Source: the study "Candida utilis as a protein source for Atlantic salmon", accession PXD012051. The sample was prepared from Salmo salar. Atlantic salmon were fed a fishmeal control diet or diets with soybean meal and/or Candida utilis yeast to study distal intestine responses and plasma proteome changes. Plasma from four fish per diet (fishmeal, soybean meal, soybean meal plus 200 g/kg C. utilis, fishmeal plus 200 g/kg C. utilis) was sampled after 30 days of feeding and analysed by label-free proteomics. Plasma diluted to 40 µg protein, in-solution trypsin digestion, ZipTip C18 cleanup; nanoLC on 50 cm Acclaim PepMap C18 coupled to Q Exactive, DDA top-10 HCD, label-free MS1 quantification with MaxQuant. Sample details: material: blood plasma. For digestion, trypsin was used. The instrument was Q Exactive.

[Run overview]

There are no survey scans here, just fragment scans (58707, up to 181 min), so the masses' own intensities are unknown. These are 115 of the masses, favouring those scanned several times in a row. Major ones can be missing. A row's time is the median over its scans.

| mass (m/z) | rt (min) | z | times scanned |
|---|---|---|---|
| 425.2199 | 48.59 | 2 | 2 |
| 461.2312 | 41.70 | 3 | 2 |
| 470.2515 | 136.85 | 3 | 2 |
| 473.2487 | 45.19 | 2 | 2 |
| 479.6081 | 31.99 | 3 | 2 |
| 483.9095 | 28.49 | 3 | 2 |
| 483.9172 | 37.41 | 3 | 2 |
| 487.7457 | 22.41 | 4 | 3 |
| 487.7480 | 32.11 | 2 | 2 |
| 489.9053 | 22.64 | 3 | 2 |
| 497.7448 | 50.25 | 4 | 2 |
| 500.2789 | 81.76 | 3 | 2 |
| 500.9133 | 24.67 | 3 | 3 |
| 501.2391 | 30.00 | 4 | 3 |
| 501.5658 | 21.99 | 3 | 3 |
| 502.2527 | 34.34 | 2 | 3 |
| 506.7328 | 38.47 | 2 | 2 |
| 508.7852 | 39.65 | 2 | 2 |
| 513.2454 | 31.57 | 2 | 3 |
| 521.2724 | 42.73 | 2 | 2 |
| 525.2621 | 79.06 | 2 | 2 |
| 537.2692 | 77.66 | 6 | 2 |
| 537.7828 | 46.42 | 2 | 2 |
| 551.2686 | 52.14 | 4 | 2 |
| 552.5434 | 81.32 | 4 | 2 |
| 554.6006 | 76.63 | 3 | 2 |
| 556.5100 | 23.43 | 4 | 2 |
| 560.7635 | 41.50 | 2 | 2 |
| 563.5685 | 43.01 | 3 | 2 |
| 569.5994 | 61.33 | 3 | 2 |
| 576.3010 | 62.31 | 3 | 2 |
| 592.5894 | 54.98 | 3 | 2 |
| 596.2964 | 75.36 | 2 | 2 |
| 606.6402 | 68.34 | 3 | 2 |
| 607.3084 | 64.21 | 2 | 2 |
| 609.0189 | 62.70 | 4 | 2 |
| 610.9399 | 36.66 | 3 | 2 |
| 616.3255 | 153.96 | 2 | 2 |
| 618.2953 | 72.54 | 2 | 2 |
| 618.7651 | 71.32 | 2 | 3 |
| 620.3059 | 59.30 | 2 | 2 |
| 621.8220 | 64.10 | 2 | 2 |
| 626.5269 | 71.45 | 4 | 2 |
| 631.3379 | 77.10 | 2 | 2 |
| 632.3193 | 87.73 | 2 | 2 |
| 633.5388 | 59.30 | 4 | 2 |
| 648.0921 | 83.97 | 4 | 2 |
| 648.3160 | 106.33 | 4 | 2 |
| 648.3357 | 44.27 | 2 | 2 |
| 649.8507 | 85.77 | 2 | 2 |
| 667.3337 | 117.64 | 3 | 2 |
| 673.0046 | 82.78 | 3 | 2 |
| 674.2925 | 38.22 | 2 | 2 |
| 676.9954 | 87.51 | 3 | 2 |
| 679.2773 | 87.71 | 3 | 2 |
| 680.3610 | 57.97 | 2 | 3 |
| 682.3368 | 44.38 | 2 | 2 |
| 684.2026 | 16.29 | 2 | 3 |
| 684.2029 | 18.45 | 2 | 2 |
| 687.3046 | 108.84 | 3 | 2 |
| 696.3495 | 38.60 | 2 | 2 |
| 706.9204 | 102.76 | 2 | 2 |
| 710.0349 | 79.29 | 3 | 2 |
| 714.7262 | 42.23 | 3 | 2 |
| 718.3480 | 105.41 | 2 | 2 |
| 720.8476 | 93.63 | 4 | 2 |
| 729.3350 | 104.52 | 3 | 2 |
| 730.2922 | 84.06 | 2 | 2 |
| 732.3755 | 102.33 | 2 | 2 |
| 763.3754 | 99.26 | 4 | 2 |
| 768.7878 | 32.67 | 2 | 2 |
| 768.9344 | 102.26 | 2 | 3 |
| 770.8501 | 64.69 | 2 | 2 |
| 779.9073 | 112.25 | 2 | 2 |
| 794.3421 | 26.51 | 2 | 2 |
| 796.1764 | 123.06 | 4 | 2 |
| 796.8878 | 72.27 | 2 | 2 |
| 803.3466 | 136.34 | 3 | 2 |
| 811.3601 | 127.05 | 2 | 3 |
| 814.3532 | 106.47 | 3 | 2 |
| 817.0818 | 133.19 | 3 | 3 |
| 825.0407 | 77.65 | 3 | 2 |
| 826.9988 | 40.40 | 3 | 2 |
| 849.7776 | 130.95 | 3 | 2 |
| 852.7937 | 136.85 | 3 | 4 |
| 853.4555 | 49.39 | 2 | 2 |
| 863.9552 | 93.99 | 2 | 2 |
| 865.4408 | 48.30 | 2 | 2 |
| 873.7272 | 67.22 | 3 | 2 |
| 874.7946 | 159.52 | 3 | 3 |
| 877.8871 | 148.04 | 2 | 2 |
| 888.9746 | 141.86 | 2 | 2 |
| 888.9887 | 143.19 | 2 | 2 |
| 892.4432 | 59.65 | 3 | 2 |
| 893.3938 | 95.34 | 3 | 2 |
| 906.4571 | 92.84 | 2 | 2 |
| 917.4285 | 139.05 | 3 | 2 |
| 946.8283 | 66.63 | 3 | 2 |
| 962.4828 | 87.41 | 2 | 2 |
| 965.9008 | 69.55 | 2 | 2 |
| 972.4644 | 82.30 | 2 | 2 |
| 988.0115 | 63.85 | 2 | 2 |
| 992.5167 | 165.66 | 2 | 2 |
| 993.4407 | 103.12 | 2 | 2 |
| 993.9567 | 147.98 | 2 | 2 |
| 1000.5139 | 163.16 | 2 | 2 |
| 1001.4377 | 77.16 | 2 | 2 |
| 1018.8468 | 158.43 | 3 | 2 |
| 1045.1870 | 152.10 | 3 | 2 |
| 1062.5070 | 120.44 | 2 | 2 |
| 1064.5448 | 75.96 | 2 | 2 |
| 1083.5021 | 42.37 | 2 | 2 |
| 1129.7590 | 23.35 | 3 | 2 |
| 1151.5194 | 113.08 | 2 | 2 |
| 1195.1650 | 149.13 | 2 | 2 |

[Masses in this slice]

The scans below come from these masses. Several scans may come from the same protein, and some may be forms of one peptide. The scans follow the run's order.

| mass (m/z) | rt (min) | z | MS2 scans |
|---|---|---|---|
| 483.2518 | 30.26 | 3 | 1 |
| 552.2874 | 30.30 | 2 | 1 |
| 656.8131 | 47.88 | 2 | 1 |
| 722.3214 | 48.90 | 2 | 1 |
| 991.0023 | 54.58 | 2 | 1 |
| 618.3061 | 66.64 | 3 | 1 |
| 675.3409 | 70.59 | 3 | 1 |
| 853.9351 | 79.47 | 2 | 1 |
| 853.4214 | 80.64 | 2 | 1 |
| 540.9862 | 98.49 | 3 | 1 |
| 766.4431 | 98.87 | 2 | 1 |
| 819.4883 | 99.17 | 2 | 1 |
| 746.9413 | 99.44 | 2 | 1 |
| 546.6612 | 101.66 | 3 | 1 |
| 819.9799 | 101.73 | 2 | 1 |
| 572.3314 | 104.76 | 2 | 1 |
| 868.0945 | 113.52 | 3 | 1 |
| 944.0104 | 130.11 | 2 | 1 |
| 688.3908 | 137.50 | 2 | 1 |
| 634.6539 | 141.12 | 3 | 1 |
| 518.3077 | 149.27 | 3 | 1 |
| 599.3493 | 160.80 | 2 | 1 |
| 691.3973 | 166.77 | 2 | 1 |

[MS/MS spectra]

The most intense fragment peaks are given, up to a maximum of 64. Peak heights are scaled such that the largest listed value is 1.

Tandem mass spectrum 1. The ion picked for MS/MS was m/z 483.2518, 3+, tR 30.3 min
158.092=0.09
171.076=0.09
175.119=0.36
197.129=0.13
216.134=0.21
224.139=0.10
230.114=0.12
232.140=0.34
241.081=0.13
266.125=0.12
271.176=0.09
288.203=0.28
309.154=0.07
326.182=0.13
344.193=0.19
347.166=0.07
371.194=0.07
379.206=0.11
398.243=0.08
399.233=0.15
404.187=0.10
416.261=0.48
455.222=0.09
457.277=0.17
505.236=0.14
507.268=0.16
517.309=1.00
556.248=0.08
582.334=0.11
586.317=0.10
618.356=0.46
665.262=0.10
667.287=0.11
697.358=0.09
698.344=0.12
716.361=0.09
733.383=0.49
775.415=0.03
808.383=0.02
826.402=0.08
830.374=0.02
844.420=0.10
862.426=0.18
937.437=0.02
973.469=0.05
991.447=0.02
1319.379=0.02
Marked peaks:
- y1, 175.119
- y2, 288.203
- y3, 416.261
- y4, 517.309
- y5, 618.356
- y6, 733.383
- y7, 862.426
- b2, 216.134
- b3, 344.193
- b4, 457.277
- b5, 586.317
- y1-NH3, 158.092
- y2-NH3, 271.176
- y3-NH3, 399.233
- y6-NH3, 716.361
- y7-H2O, 844.420
- b3-H2O, 326.182
- b6-H2O, 697.358
- internal-TQ, 230.114
- internal-QLE, 371.194
Call: SKQLEEN[Deamidated]TTQLR
ID confidence: 0.99
Protein: Leucine-rich repeat-containing protein DDB_G0290503 isoform X1 (LOC106569441, A0ABM3CUI0)

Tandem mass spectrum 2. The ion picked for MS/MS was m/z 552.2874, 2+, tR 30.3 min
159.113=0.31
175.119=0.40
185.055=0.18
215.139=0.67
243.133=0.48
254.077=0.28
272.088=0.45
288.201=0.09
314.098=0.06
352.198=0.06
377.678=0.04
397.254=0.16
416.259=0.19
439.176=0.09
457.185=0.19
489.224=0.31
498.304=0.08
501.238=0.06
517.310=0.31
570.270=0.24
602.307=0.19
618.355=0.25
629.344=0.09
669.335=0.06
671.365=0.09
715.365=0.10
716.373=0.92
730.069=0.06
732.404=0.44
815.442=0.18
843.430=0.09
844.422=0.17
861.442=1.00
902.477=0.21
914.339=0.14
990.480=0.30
Against scan 1, the neutral mass is about 344.17 Da lighter. Recurring here: that scan's y1, y2, y3, y4 and y5.
Marked peaks:
- y1, 175.119
- y2, 288.201
- y3, 416.259
- y4, 517.310
- y5, 618.355
- y6, 732.404
- y7, 861.442
- y8, 990.480
- b2, 243.133
- y6-NH3, 715.365
- y7-H2O, 843.430
- y7-NH3, 844.422
- a2, 215.139
Call: LEENTTQLR
ID confidence: 0.99
Protein: Leucine-rich repeat-containing protein DDB_G0290503 isoform X1 (LOC106569441, A0ABM3CUI0)

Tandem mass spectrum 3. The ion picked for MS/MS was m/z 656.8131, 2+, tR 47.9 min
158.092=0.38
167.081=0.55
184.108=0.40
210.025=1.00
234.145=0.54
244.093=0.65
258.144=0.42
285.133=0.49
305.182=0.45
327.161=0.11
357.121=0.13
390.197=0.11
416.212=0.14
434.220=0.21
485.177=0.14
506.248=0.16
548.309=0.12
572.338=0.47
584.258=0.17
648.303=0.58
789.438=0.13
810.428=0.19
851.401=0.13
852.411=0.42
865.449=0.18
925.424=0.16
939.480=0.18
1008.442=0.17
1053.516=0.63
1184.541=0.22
Marked peaks:
- y2, 234.145
- y3, 305.182
- y4, 434.220
- y8, 939.480
- y9, 1053.516
- b8, 1008.442
- y4-H2O, 416.212
- b3-NH3, 357.121
- precursor-NH3^2, 648.303
Call: QMNEIQIEASK + a sodium ion in place of a proton (+21.982 Da) (site open)
ID confidence: 0.90
Protein: Leucine-rich repeat-containing protein DDB_G0290503 isoform X1 (LOC106569441, A0ABM3CUI0)

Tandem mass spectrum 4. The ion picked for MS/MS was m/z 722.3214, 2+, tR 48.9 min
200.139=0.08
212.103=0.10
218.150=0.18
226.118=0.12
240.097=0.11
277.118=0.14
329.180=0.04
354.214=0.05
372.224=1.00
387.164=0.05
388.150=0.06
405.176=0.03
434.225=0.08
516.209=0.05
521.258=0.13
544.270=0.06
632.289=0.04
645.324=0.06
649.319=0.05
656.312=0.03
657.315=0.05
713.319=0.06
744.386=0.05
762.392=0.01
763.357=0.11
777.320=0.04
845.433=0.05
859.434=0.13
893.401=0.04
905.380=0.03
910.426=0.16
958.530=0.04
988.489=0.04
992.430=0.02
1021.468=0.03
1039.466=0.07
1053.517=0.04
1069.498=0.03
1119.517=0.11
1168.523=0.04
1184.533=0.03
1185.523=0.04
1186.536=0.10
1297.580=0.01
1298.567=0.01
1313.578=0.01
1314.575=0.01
Marked peaks:
- y2, 218.150
- y4, 434.225
- y5, 521.258
- y6, 649.319
- y7, 763.357
- y8, 910.426
- y9, 1039.466
- y10, 1186.536
- b3, 405.176
- y2-H2O, 200.139
- y3-H2O, 329.180
- y6-NH3, 632.289
- y8-NH3, 893.401
- y9-H2O, 1021.468
- y10-H2O, 1168.523
- y11-H2O, 1297.580
- y11-NH3, 1298.567
- b2-H2O, 240.097
- b3-H2O, 387.164
- b3-NH3, 388.150
- b4-H2O, 516.209
- b6-H2O, 777.320
- b7-H2O, 905.380
- precursor-H2O^2, 713.319
- internal-EF, 277.118
Call: QEFEFNQSSEAK
ID confidence: 0.99
Protein: Leucine-rich repeat-containing protein DDB_G0290503 isoform X1 (LOC106569441, A0ABM3CUI0)

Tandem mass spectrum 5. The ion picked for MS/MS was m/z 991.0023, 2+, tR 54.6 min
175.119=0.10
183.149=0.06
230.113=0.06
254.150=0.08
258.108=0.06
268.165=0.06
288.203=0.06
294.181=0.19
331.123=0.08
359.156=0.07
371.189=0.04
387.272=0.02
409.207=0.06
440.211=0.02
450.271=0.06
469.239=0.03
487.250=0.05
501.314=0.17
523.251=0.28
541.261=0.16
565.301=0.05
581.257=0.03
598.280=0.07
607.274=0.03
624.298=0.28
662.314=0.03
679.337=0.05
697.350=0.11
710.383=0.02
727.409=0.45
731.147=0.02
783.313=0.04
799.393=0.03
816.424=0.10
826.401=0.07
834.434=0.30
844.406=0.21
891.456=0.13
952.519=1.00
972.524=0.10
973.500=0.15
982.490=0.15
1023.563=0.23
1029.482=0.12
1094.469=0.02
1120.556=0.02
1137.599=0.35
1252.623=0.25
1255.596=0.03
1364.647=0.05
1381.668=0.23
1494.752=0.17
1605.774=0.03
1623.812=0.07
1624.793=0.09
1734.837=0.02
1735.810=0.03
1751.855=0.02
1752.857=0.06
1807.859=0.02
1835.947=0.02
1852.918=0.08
Marked peaks:
- y1, 175.119
- y2, 288.203
- y3, 387.272
- y4, 501.314
- y6, 727.409
- y8, 952.519
- y9, 1023.563
- y10, 1137.599
- y11, 1252.623
- y12, 1381.668
- y13, 1494.752
- y15, 1751.855
- b4, 487.250
- b7, 844.406
- b9, 1029.482
- y6-NH3, 710.383
- y12-NH3, 1364.647
- y14-H2O, 1605.774
- y15-NH3, 1734.837
- b4-H2O, 469.239
- precursor-NH3^2, 982.490
- internal-TQ, 230.113
- internal-QE, 258.108
- internal-TQE, 359.156
- internal-QEL, 371.189
- internal-PENV, 440.211
Call: KTQELEDNAPQPENVLR
ID confidence: 0.99
Protein: Leucine-rich repeat-containing protein DDB_G0290503 isoform X1 (LOC106569441, A0ABM3CUI0)

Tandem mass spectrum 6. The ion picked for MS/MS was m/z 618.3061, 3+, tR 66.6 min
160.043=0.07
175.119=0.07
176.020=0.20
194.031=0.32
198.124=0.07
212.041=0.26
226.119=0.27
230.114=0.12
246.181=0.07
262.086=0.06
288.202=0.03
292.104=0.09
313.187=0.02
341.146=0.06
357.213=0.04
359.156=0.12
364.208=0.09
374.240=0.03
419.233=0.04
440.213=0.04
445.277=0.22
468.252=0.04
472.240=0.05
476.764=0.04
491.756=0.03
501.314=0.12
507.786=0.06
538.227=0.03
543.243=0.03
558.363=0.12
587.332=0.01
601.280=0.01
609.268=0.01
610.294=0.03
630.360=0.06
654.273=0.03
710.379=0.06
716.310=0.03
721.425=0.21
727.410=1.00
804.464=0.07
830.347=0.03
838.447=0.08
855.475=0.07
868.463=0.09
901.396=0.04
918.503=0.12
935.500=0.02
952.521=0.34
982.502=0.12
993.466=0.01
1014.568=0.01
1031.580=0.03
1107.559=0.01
Relative to scan 5, the neutral mass is about 128.09 Da lighter. The peaks in common include scan 5's y1, y2, y4, y6 and y8. Moved by the same mass: scan 5's b4 to 359.156 (b3 here), b7 to 716.310 (b6 here), b9 to 901.396 (b8 here).
Marked peaks:
- y1, 175.119
- y2, 288.202
- y4, 501.314
- y5, 630.360
- y6, 727.410
- y6^2, 364.208
- y7, 855.475
- y8, 952.521
- y8^2, 476.764
- b2, 230.114
- b3, 359.156
- b4, 472.240
- b5, 601.280
- b6, 716.310
- b7, 830.347
- b8, 901.396
- y6-NH3, 710.379
- y7-NH3, 838.447
- y7-H2O^2, 419.233
- y8-NH3, 935.500
- y8-NH3^2, 468.252
- b3-H2O, 341.146
- internal-PQ-CO, 198.124
- internal-PQ, 226.119
- internal-PENV, 440.213
Call: TQELEDNAPQPENVLR
ID confidence: 0.99
Protein: Leucine-rich repeat-containing protein DDB_G0290503 isoform X1 (LOC106569441, A0ABM3CUI0)

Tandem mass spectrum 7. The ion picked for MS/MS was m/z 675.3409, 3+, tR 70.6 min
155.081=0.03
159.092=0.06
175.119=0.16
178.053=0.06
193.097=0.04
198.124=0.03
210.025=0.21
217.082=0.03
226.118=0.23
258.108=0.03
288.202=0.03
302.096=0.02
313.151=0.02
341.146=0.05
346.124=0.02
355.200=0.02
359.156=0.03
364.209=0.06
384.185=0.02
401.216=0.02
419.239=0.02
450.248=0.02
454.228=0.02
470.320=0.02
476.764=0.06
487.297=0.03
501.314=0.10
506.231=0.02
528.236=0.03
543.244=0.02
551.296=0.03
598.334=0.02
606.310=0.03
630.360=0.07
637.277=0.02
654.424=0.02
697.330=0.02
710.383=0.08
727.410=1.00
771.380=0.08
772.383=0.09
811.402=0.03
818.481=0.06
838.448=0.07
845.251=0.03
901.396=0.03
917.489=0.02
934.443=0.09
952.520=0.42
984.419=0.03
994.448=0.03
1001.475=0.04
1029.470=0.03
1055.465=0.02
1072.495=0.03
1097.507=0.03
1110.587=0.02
Against scan 5, the neutral mass is about 43.01 Da heavier. Recurring here: scan 5's y1, y2, y4, y6 and y8. Shifted by that mass: that scan's b9 to 1072.495.
Marked peaks:
- y1, 175.119
- y2, 288.202
- y4, 501.314
- y5, 630.360
- y6, 727.410
- y6^2, 364.209
- y8, 952.520
- y8^2, 476.764
- b3, 401.216
- b6, 772.383
- b9, 1072.495
- y6-NH3, 710.383
- y6-H2O^2, 355.200
- y7-NH3, 838.448
- b3-NH3, 384.185
- b8-NH3, 984.419
- b9-NH3, 1055.465
- b9-NH3^2, 528.236
- internal-PQ-CO, 198.124
- internal-PQ, 226.118
- internal-QE, 258.108
- internal-PEN, 341.146
- internal-TQE, 359.156
Call: [Carbamyl]-KTQELEDNAPQPENVLR
ID confidence: 0.85
Not ruled out: something unlisted, probability 0.15
Protein: Leucine-rich repeat-containing protein DDB_G0290503 isoform X1 (LOC106569441, A0ABM3CUI0)

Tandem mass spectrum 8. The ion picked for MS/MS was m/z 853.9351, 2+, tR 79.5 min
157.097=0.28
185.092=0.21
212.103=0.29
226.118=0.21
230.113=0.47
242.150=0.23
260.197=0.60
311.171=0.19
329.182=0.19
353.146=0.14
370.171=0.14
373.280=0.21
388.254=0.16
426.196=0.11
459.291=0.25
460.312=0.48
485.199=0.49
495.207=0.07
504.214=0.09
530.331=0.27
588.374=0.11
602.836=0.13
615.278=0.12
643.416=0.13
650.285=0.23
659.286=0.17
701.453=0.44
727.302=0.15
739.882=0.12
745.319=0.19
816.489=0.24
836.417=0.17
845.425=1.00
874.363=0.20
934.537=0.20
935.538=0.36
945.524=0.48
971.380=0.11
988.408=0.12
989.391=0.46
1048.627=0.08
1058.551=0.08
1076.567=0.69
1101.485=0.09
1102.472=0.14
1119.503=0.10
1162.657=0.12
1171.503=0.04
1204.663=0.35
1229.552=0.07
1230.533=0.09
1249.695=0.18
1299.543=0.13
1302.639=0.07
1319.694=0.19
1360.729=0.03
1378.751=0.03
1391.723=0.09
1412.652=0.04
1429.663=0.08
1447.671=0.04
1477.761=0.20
Marked peaks:
- y2, 260.197
- y3, 373.280
- y4, 460.312
- y5, 588.374
- y6, 701.453
- y7, 816.489
- y8, 945.524
- y9, 1076.567
- y10, 1204.663
- y10^2, 602.836
- y11, 1319.694
- y13, 1477.761
- b2, 230.113
- b10, 1119.503
- b13, 1447.671
- y9-H2O, 1058.551
- b2-H2O, 212.103
- b4-H2O, 370.171
- b5-H2O, 485.199
- b7-NH3, 745.319
- b8-NH3, 874.363
- b9-H2O, 988.408
- b9-NH3, 989.391
- b10-H2O, 1101.485
- b10-NH3, 1102.472
- b11-H2O, 1229.552
- b11-NH3, 1230.533
- b11-H2O^2, 615.278
- b12-NH3^2, 659.286
- b13-H2O, 1429.663
- precursor-NH3^2, 845.425
- internal-LQ, 242.150
- internal-DKME, 504.214
Call: QTSADKMEDLQSLLK
ID confidence: 0.99
Protein: Leucine-rich repeat-containing protein DDB_G0290503 isoform X1 (LOC106569441, A0ABM3CUI0)
Apparently also in the isolation window: GVATQSNIYQIAALQK (2+), giving b2 157.097, b4 329.182, y3 388.254, y4 459.291, y5 530.331, y6 643.416, y8 934.537

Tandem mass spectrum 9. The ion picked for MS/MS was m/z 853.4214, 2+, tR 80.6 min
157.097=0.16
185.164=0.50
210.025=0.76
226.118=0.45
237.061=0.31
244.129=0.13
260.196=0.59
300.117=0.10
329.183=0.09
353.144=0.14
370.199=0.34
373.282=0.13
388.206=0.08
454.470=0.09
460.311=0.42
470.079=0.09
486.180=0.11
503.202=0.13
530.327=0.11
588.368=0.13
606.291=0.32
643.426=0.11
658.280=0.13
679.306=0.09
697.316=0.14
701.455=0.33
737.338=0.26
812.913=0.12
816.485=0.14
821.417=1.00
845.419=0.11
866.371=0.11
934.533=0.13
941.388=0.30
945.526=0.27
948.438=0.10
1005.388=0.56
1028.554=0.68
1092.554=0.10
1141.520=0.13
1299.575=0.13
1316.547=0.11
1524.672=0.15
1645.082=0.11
Against scan 8, the neutral mass is about 1.03 Da lighter. The peaks in common include scan 8's y2, y3, y4, y5, y6, y7 and y8.
Marked peaks:
- y2, 260.196
- y3, 373.282
- y4, 460.311
- y5, 588.368
- y6, 701.455
- y7, 816.485
- y8, 945.526
- y9, 1092.554
- b3, 300.117
- b5, 486.180
- b9, 1005.388
- b9^2, 503.202
- y9-CH4SO, 1028.554
- b4-H2O, 353.144
- b7-CH4SO, 697.316
- b9-CH4SO, 941.388
- b12-NH3, 1316.547
- b12-H2O^2, 658.280
- precursor-CH4SO^2, 821.417
- internal-LQS, 329.183
Call: [Gln->pyro-Glu]-QTSADKM[Oxidation]EDLQSLLK
ID confidence: 0.99
Protein: Leucine-rich repeat-containing protein DDB_G0290503 isoform X1 (LOC106569441, A0ABM3CUI0)

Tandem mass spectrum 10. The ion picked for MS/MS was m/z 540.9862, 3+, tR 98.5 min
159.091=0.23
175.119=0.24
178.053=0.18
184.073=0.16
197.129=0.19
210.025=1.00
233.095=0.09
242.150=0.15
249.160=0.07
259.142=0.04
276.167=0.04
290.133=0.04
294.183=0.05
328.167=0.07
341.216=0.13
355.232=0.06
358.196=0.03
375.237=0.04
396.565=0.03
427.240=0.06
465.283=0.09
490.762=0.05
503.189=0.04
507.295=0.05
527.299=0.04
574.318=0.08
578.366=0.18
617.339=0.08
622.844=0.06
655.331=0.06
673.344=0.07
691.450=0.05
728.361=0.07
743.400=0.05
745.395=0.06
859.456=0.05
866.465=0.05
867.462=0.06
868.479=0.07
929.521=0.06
Marked peaks:
- y1, 175.119
- y2, 276.167
- y3, 375.237
- y5, 617.339
- y6, 745.395
- y8, 929.521
- y2-NH3, 259.142
- y6-NH3, 728.361
- a2, 197.129
Call: [Gln->pyro-Glu]-QILQIIALQNQVTR
ID confidence: 0.90
Protein: Leucine-rich repeat-containing protein DDB_G0290503 isoform X1 (LOC106569441, A0ABM3CUI0)

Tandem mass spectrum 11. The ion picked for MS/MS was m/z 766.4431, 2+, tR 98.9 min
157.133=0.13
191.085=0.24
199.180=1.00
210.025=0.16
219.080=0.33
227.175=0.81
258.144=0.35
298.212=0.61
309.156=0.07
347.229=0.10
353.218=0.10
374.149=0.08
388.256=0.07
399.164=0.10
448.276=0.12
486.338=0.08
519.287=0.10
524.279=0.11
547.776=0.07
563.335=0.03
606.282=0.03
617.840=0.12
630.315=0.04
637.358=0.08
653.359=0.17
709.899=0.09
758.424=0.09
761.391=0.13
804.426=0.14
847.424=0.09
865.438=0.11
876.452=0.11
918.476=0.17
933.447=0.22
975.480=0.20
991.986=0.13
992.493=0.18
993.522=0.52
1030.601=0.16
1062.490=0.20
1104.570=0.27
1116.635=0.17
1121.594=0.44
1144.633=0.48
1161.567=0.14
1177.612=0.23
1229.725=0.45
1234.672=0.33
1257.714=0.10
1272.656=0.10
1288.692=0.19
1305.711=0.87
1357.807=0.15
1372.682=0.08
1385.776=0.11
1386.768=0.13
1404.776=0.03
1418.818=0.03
Marked peaks:
- y3, 388.256
- y8, 993.522
- y9, 1121.594
- y10, 1234.672
- y10^2, 617.840
- y11, 1305.711
- y11^2, 653.359
- y12^2, 709.899
- b2, 227.175
- b3, 298.212
- b7, 804.426
- b9, 1030.601
- b10, 1144.633
- b11, 1257.714
- b12, 1385.776
- y2-NH3, 258.144
- y9-NH3, 1104.570
- y11-NH3, 1288.692
- a2, 199.180
- a10, 1116.635
- a11, 1229.725
- b12+i, 1386.768
Call: IIAIQNEILNLQK plus a sodium ion in place of a proton (+21.982 Da), site not determined
ID confidence: 0.90
Protein: Leucine-rich repeat-containing protein DDB_G0290503 isoform X1 (LOC106569441, A0ABM3CUI0)

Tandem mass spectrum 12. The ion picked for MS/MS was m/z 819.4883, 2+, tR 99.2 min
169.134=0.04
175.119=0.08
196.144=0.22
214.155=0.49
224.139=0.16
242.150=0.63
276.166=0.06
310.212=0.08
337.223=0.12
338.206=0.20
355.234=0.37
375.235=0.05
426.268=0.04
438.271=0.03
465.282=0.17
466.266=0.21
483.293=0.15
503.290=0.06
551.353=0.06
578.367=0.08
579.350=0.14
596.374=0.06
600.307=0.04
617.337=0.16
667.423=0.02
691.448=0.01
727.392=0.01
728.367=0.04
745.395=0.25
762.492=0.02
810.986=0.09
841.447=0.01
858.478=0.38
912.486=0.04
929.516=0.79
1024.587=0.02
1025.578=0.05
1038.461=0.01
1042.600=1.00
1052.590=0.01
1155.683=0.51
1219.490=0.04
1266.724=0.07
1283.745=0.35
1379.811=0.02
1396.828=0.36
Against scan 10, this peptide measures about 17.03 Da heavier. Shared peaks include scan 10's y1, y2, y3, y5, y6 and y8.
Marked peaks:
- y1, 175.119
- y2, 276.166
- y3, 375.235
- y4, 503.290
- y5, 617.337
- y6, 745.395
- y7, 858.478
- y8, 929.516
- y9, 1042.600
- y10, 1155.683
- y11, 1283.745
- y12, 1396.828
- b2, 242.150
- b3, 355.234
- b4, 483.293
- b5, 596.374
- y5-NH3, 600.307
- y6-NH3, 728.367
- y7-NH3, 841.447
- y8-NH3, 912.486
- y9-H2O, 1024.587
- y9-NH3, 1025.578
- y11-NH3, 1266.724
- y12-NH3, 1379.811
- b2-H2O, 224.139
- b3-H2O, 337.223
- b3-NH3, 338.206
- b4-H2O, 465.282
- b4-NH3, 466.266
- b5-H2O, 578.367
- b5-NH3, 579.350
- b6-H2O, 691.448
- b7-H2O, 762.492
- a2, 214.155
- internal-QIIA, 426.268
Call: QILQIIALQNQVTR
ID confidence: 0.99
Protein: Leucine-rich repeat-containing protein DDB_G0290503 isoform X1 (LOC106569441, A0ABM3CUI0)

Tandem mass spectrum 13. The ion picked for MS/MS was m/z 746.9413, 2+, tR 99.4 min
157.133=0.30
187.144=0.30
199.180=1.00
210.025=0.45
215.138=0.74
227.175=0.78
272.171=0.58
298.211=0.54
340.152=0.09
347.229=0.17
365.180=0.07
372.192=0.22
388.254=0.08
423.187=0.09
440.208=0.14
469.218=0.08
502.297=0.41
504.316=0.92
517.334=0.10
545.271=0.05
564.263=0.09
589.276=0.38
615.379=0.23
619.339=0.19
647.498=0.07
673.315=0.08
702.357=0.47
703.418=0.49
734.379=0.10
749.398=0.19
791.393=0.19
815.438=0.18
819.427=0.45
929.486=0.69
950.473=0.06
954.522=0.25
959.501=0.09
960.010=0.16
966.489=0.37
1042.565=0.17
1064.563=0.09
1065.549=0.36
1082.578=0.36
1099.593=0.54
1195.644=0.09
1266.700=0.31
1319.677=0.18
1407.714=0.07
Compared with scan 11, the neutral mass is about 39.00 Da lighter. Recurring here: scan 11's b2, b3 and y3. Shifted by that mass: scan 11's y8 to 954.522, y9 to 1082.578, y11 to 1266.700.
Marked peaks:
- y3, 388.254
- y4, 502.297
- y5, 615.379
- y8, 954.522
- y9, 1082.578
- y11, 1266.700
- b2, 227.175
- b3, 298.211
- y9-H2O, 1064.563
- y9-NH3, 1065.549
- b6-NH3, 619.339
- a2, 199.180
Call: IIAIQN[Ammonia-loss]EILNLQK
ID confidence: 0.70
Not ruled out: something unlisted, probability 0.30
Protein: Leucine-rich repeat-containing protein DDB_G0290503 isoform X1 (LOC106569441, A0ABM3CUI0), if the peptide is right

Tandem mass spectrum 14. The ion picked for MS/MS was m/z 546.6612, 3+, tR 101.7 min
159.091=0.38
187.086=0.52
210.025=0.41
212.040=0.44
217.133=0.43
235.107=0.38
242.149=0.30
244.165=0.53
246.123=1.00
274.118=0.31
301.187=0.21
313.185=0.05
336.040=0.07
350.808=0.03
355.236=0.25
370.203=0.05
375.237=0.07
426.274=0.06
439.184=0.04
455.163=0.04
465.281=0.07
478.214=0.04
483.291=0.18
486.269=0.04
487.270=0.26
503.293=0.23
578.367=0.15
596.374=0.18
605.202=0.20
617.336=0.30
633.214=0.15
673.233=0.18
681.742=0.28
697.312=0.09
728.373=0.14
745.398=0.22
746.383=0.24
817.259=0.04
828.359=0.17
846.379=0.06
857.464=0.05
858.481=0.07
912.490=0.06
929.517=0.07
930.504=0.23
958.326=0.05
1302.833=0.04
The same neutral mass as scan 12, at another charge, but 2 min later. Shared peaks include that scan's b4, b5, y3, y4, y5, y6, y7 and y8.
Marked peaks:
- y3, 375.237
- y4, 503.293
- y5, 617.336
- y6, 745.398
- y7, 858.481
- y8, 929.517
- b2, 242.149
- b3, 355.236
- b4, 483.291
- b5, 596.374
- y4-NH3, 486.269
- y6-NH3, 728.373
- y8-NH3, 912.490
- b4-H2O, 465.281
- b5-H2O, 578.367
- internal-ALQ, 313.185
- internal-QIIA, 426.274
Call: QILQIIALQNQVTR
ID confidence: 0.99
Protein: Leucine-rich repeat-containing protein DDB_G0290503 isoform X1 (LOC106569441, A0ABM3CUI0)

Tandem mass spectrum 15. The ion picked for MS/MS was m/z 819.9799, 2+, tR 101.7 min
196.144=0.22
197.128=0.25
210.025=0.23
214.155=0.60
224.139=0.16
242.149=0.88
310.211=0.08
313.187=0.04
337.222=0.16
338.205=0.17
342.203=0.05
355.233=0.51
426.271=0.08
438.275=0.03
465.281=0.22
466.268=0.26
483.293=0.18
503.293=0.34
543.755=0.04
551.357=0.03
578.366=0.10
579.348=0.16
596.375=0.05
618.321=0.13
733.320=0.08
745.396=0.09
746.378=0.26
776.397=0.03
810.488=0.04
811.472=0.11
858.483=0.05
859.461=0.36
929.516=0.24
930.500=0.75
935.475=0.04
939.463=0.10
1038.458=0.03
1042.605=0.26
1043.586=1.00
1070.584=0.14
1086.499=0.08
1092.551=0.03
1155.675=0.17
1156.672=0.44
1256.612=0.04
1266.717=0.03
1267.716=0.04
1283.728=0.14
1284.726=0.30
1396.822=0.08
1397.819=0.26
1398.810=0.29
Compared with scan 12, this peptide measures about 0.98 Da heavier. Shared peaks include scan 12's b2, b3, b4, b5 and y4. Moved by the same mass: scan 12's y5 to 618.321, y6 to 746.378, y7 to 859.461, y8 to 930.500, y9 to 1043.586.
Marked peaks:
- y4, 503.293
- y5, 618.321
- y6, 746.378
- y7, 859.461
- y8, 930.500
- y9, 1043.586
- y10, 1156.672
- y11, 1284.726
- y12, 1397.819
- b2, 242.149
- b3, 355.233
- b4, 483.293
- b5, 596.375
- y11-H2O, 1266.717
- y11-NH3, 1267.716
- b2-H2O, 224.139
- b3-H2O, 337.222
- b3-NH3, 338.205
- b4-H2O, 465.281
- b4-NH3, 466.268
- b5-H2O, 578.366
- b5-NH3, 579.348
- a2, 214.155
- precursor-NH3^2, 811.472
- internal-ALQ, 313.187
- internal-QIIA, 426.271
Call: QILQIIALQN[Deamidated]QVTR
ID confidence: 0.98
Protein: Leucine-rich repeat-containing protein DDB_G0290503 isoform X1 (LOC106569441, A0ABM3CUI0)

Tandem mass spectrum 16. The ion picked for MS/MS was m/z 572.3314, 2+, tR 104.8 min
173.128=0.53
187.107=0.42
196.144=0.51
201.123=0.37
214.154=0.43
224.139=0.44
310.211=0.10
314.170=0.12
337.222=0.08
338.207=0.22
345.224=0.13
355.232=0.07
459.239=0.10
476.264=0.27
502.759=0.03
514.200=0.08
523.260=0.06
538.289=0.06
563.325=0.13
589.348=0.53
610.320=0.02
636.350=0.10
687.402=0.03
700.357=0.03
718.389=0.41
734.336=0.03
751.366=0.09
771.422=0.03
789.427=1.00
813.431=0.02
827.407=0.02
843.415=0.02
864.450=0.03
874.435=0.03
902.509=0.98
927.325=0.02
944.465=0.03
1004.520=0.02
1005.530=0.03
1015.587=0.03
Marked peaks:
- y3, 345.224
- y4, 476.264
- y5, 589.348
- y6, 718.389
- y7, 789.427
- y8, 902.509
- y9, 1015.587
- b3, 355.232
- y4-NH3, 459.239
- y7-H2O, 771.422
- b2-H2O, 224.139
- b3-H2O, 337.222
- b3-NH3, 338.207
- b5-NH3, 538.289
- a2, 214.154
- precursor-H2O^2, 563.325
- internal-IAE, 314.170
Call: QLIAEIMGLR
ID confidence: 0.99
Protein: Leucine-rich repeat-containing protein DDB_G0290503 isoform X1 (LOC106569441, A0ABM3CUI0)

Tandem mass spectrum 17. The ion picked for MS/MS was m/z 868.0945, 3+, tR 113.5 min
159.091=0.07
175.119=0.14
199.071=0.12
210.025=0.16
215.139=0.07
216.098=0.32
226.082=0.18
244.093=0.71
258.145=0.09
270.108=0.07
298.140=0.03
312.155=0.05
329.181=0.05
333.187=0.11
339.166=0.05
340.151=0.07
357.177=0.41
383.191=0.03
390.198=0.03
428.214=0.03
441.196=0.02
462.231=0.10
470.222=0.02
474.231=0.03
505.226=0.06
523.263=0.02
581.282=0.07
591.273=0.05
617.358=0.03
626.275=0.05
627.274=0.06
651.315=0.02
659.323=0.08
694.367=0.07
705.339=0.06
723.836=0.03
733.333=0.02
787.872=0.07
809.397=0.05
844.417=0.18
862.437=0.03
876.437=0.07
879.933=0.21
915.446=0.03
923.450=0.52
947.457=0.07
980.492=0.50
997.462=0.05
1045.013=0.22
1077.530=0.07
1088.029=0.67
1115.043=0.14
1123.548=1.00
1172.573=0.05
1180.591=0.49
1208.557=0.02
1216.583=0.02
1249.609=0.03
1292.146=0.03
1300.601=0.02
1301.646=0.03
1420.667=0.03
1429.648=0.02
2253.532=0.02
Marked peaks:
- y1, 175.119
- y3, 333.187
- y4, 462.231
- y5, 591.273
- y8, 947.457
- y8^2, 474.231
- y11^2, 659.323
- y13^2, 787.872
- y15^2, 879.933
- y16^2, 923.450
- y19^2, 1088.029
- y20^2, 1123.548
- b2, 244.093
- b3, 357.177
- b4, 428.214
- b9, 915.446
- y11-NH3, 1300.601
- y12-NH3, 1429.648
- y20-NH3^2, 1115.043
- b2-H2O, 226.082
- b3-H2O, 339.166
- b3-NH3, 340.151
- b6-H2O, 626.275
- a2, 216.098
- a3, 329.181
Call: NEIASEISALQEQLEAREEESAR
ID confidence: 0.99
Protein: Leucine-rich repeat-containing protein DDB_G0290503 isoform X1 (LOC106569441, A0ABM3CUI0)

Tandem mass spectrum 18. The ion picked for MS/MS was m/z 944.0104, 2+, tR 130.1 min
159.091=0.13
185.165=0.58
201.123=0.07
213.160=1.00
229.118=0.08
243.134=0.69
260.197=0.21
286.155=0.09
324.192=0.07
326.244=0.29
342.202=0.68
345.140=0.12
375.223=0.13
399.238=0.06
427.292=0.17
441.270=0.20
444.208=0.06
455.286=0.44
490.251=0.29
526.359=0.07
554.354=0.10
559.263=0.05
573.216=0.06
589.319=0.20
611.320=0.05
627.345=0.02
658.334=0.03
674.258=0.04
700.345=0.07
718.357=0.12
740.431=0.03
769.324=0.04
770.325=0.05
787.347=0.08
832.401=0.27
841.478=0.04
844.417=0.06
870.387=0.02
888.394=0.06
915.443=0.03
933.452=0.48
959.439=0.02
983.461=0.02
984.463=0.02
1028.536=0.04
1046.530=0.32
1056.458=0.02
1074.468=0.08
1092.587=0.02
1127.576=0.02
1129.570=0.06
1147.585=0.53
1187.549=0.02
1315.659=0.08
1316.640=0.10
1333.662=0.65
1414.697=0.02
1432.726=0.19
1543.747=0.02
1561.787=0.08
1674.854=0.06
Marked peaks:
- y2, 260.197
- y3, 375.223
- y4, 490.251
- y5, 589.319
- y6, 718.357
- y7, 832.401
- y8, 933.452
- y9, 1046.530
- y10, 1147.585
- y11, 1333.662
- y12, 1432.726
- y13, 1561.787
- y14, 1674.854
- b2, 213.160
- b3, 326.244
- b4, 455.286
- b5, 554.354
- b6, 740.431
- b7, 841.478
- y6-H2O, 700.345
- y8-H2O, 915.443
- y9-H2O, 1028.536
- y10-H2O, 1129.570
- y11-H2O, 1315.659
- y11-NH3, 1316.640
- y11-H2O^2, 658.334
- y13-H2O, 1543.747
- a2, 185.165
- a4, 427.292
- a5, 526.359
- internal-EV-CO, 201.123
- internal-EV, 229.118
- internal-LE, 243.134
- internal-VW, 286.155
- internal-VLE-H2O, 324.192
- internal-VLE, 342.202
- internal-TNE, 345.140
- internal-VLEV, 441.270
- internal-TNEV, 444.208
- imm. W, 159.091
Call: LVLEVWTLTNEVDDLK
ID confidence: 0.99
Protein: Leucine-rich repeat-containing protein DDB_G0290503 isoform X1 (LOC106569441, A0ABM3CUI0)

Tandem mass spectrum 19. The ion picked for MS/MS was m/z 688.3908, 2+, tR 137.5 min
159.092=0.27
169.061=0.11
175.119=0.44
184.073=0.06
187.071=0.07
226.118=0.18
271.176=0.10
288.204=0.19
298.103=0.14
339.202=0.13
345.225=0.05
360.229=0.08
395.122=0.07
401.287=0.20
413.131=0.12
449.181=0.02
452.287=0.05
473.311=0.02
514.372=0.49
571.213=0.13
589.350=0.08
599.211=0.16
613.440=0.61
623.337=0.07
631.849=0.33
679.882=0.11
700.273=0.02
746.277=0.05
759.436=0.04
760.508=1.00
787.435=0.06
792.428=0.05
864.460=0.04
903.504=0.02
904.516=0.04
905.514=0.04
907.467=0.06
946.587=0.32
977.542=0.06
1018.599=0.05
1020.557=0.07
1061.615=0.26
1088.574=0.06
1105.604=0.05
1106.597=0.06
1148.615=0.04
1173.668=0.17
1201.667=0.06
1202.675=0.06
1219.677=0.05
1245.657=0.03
Marked peaks:
- y1, 175.119
- y2, 288.204
- y3, 345.225
- y5, 589.350
- y11^2, 631.849
- b3, 339.202
- b4, 452.287
- b7, 787.435
- b10, 1088.574
- b11, 1201.667
- y2-NH3, 271.176
- y8-NH3, 907.467
- y9-NH3, 1020.557
- y10-NH3, 1148.615
- y11-NH3, 1245.657
- y11-NH3^2, 623.337
- a7, 759.436
- a11, 1173.668
- precursor-NH3^2, 679.882
- b11+i, 1202.675
Call: IPQLIAEIMGLR, carrying a sodium ion in place of a proton (+21.982 Da) at an undetermined site
ID confidence: 0.90
Protein: Leucine-rich repeat-containing protein DDB_G0290503 isoform X1 (LOC106569441, A0ABM3CUI0)

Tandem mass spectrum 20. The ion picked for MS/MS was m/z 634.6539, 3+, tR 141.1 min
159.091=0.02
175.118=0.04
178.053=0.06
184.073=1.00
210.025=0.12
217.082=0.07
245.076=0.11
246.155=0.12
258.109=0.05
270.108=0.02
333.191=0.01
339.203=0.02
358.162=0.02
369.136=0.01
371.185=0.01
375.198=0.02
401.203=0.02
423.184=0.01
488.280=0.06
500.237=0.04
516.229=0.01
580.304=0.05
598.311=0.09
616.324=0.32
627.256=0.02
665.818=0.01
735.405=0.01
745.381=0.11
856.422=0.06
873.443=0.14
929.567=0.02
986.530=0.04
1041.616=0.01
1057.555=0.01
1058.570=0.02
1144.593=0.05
Marked peaks:
- y1, 175.118
- y2, 246.155
- y3, 375.198
- y4, 488.280
- y6, 745.381
- y7, 873.443
- y8, 986.530
- y9, 1057.555
- y10, 1144.593
- b2, 245.076
- b3, 358.162
- b5, 516.229
- y7-NH3, 856.422
- b6-H2O, 627.256
- a2, 217.082
- internal-EIAS, 401.203
- internal-EQLE, 500.237
Call: N[Deamidated]EIASEISALQEQLEAR
ID confidence: 0.98
Protein: Leucine-rich repeat-containing protein DDB_G0290503 isoform X1 (LOC106569441, A0ABM3CUI0)

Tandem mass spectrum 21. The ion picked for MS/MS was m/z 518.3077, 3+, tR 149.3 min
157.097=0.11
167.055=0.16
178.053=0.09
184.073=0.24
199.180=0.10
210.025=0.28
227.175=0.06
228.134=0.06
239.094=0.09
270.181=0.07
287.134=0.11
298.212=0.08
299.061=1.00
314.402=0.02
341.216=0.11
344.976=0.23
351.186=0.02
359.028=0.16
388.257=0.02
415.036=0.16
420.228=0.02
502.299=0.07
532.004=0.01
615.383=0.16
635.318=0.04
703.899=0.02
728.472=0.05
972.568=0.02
Marked peaks:
- y3, 388.257
- y4, 502.299
- y5, 615.383
- y6, 728.472
- b1, 157.097
- b2, 270.181
- b3, 341.216
Call: [Carbamyl]-IIAIQNEILNLQK
ID confidence: 0.85
Not ruled out: something unlisted, probability 0.15
Protein: Leucine-rich repeat-containing protein DDB_G0290503 isoform X1 (LOC106569441, A0ABM3CUI0)

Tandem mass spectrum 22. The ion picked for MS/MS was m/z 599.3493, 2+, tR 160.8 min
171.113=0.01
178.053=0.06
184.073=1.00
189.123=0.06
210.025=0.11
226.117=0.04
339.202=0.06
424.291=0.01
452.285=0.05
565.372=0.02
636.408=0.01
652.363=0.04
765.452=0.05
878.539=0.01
Marked peaks:
- y2, 189.123
- b3, 339.202
- b4, 452.285
- b5, 565.372
- b6, 636.408
- b7, 765.452
- b8, 878.539
- y2-H2O, 171.113
- a4, 424.291
Call: IPQLIAEIMGL
ID confidence: 0.99
Protein: Leucine-rich repeat-containing protein DDB_G0290503 isoform X1 (LOC106569441, A0ABM3CUI0)

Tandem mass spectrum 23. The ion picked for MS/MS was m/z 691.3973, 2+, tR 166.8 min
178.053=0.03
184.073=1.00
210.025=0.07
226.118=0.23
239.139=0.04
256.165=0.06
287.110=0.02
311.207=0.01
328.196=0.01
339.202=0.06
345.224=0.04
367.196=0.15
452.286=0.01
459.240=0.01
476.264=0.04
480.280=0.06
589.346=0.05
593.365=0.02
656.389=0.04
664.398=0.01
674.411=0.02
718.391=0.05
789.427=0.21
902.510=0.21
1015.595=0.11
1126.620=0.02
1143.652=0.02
Compared with scan 16, this peptide measures about 238.13 Da heavier. Shared peaks include scan 16's y3, y4, y5, y6, y7, y8 and y9. Shifted by that mass: that scan's b3 to 593.365 (b5 here).
Marked peaks:
- y3, 345.224
- y4, 476.264
- y5, 589.346
- y6, 718.391
- y7, 789.427
- y8, 902.510
- y9, 1015.595
- y10, 1143.652
- b2, 239.139
- b3, 367.196
- b4, 480.280
- b5, 593.365
- b6, 664.398
- y3-NH3, 328.196
- y4-NH3, 459.240
- y10-NH3, 1126.620
- a3, 339.202
- a4, 452.286
- internal-PQ, 226.118
Call: [Formyl]-IPQLIAEIMGLR
ID confidence: 0.85
Not ruled out: something unlisted, probability 0.15
Protein: Leucine-rich repeat-containing protein DDB_G0290503 isoform X1 (LOC106569441, A0ABM3CUI0)

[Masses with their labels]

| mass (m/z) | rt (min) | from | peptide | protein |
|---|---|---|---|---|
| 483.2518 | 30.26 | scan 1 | SKQLEEN[Deamidated]TTQLR | Leucine-rich repeat-containing protein DDB_G0290503 isoform X1 (A0ABM3CUI0) |
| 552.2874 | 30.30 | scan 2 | LEENTTQLR | Leucine-rich repeat-containing protein DDB_G0290503 isoform X1 (A0ABM3CUI0) |
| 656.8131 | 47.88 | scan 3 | QMNEIQIEASK with a sodium ion in place of a proton (+21.982 Da); the site is not settled | Leucine-rich repeat-containing protein DDB_G0290503 isoform X1 (A0ABM3CUI0) |
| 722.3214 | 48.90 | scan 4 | QEFEFNQSSEAK | Leucine-rich repeat-containing protein DDB_G0290503 isoform X1 (A0ABM3CUI0) |
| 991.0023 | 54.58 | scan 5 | KTQELEDNAPQPENVLR | Leucine-rich repeat-containing protein DDB_G0290503 isoform X1 (A0ABM3CUI0) |
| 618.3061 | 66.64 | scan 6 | TQELEDNAPQPENVLR | Leucine-rich repeat-containing protein DDB_G0290503 isoform X1 (A0ABM3CUI0) |
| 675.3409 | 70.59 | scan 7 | [Carbamyl]-KTQELEDNAPQPENVLR | Leucine-rich repeat-containing protein DDB_G0290503 isoform X1 (A0ABM3CUI0) |
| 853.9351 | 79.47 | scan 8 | QTSADKMEDLQSLLK | Leucine-rich repeat-containing protein DDB_G0290503 isoform X1 (A0ABM3CUI0) |
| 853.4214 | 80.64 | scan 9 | [Gln->pyro-Glu]-QTSADKM[Oxidation]EDLQSLLK | Leucine-rich repeat-containing protein DDB_G0290503 isoform X1 (A0ABM3CUI0) |
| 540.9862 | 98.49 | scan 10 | [Gln->pyro-Glu]-QILQIIALQNQVTR | Leucine-rich repeat-containing protein DDB_G0290503 isoform X1 (A0ABM3CUI0) |
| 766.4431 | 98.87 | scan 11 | IIAIQNEILNLQK, carrying a sodium ion in place of a proton (+21.982 Da) at an undetermined site | Leucine-rich repeat-containing protein DDB_G0290503 isoform X1 (A0ABM3CUI0) |
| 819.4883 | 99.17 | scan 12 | QILQIIALQNQVTR | Leucine-rich repeat-containing protein DDB_G0290503 isoform X1 (A0ABM3CUI0) |
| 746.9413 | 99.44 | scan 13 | IIAIQN[Ammonia-loss]EILNLQK (uncertain) | Leucine-rich repeat-containing protein DDB_G0290503 isoform X1 (A0ABM3CUI0), if the peptide is right |
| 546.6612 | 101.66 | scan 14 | QILQIIALQNQVTR | Leucine-rich repeat-containing protein DDB_G0290503 isoform X1 (A0ABM3CUI0) |
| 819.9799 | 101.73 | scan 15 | QILQIIALQN[Deamidated]QVTR | Leucine-rich repeat-containing protein DDB_G0290503 isoform X1 (A0ABM3CUI0) |
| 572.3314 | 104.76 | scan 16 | QLIAEIMGLR | Leucine-rich repeat-containing protein DDB_G0290503 isoform X1 (A0ABM3CUI0) |
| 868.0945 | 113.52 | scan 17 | NEIASEISALQEQLEAREEESAR | Leucine-rich repeat-containing protein DDB_G0290503 isoform X1 (A0ABM3CUI0) |
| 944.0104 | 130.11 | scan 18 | LVLEVWTLTNEVDDLK | Leucine-rich repeat-containing protein DDB_G0290503 isoform X1 (A0ABM3CUI0) |
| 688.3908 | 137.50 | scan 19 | IPQLIAEIMGLR with a sodium ion in place of a proton (+21.982 Da) (unlocalised) | Leucine-rich repeat-containing protein DDB_G0290503 isoform X1 (A0ABM3CUI0) |
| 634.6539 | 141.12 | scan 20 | N[Deamidated]EIASEISALQEQLEAR | Leucine-rich repeat-containing protein DDB_G0290503 isoform X1 (A0ABM3CUI0) |
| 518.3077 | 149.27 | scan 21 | [Carbamyl]-IIAIQNEILNLQK | Leucine-rich repeat-containing protein DDB_G0290503 isoform X1 (A0ABM3CUI0) |
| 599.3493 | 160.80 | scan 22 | IPQLIAEIMGL | Leucine-rich repeat-containing protein DDB_G0290503 isoform X1 (A0ABM3CUI0) |
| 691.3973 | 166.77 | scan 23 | [Formyl]-IPQLIAEIMGLR | Leucine-rich repeat-containing protein DDB_G0290503 isoform X1 (A0ABM3CUI0) |

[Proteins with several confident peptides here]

- Scans 1, 2, 3, 4, 5, 6, 7, 8, 9, 10, 11, 12, 14, 15, 16, 17, 18, 19, 20, 21, 22 and 23: 15 peptides of Leucine-rich repeat-containing protein DDB_G0290503 isoform X1 (LOC106569441, A0ABM3CUI0). These scans cover residues 802-817, 844-873, 908-921, 965-976, 991-1005, 1008-1019, 1038-1048, 1051-1073 and 1246-1257 of its 2322 residues. Scan 13 may belong here too.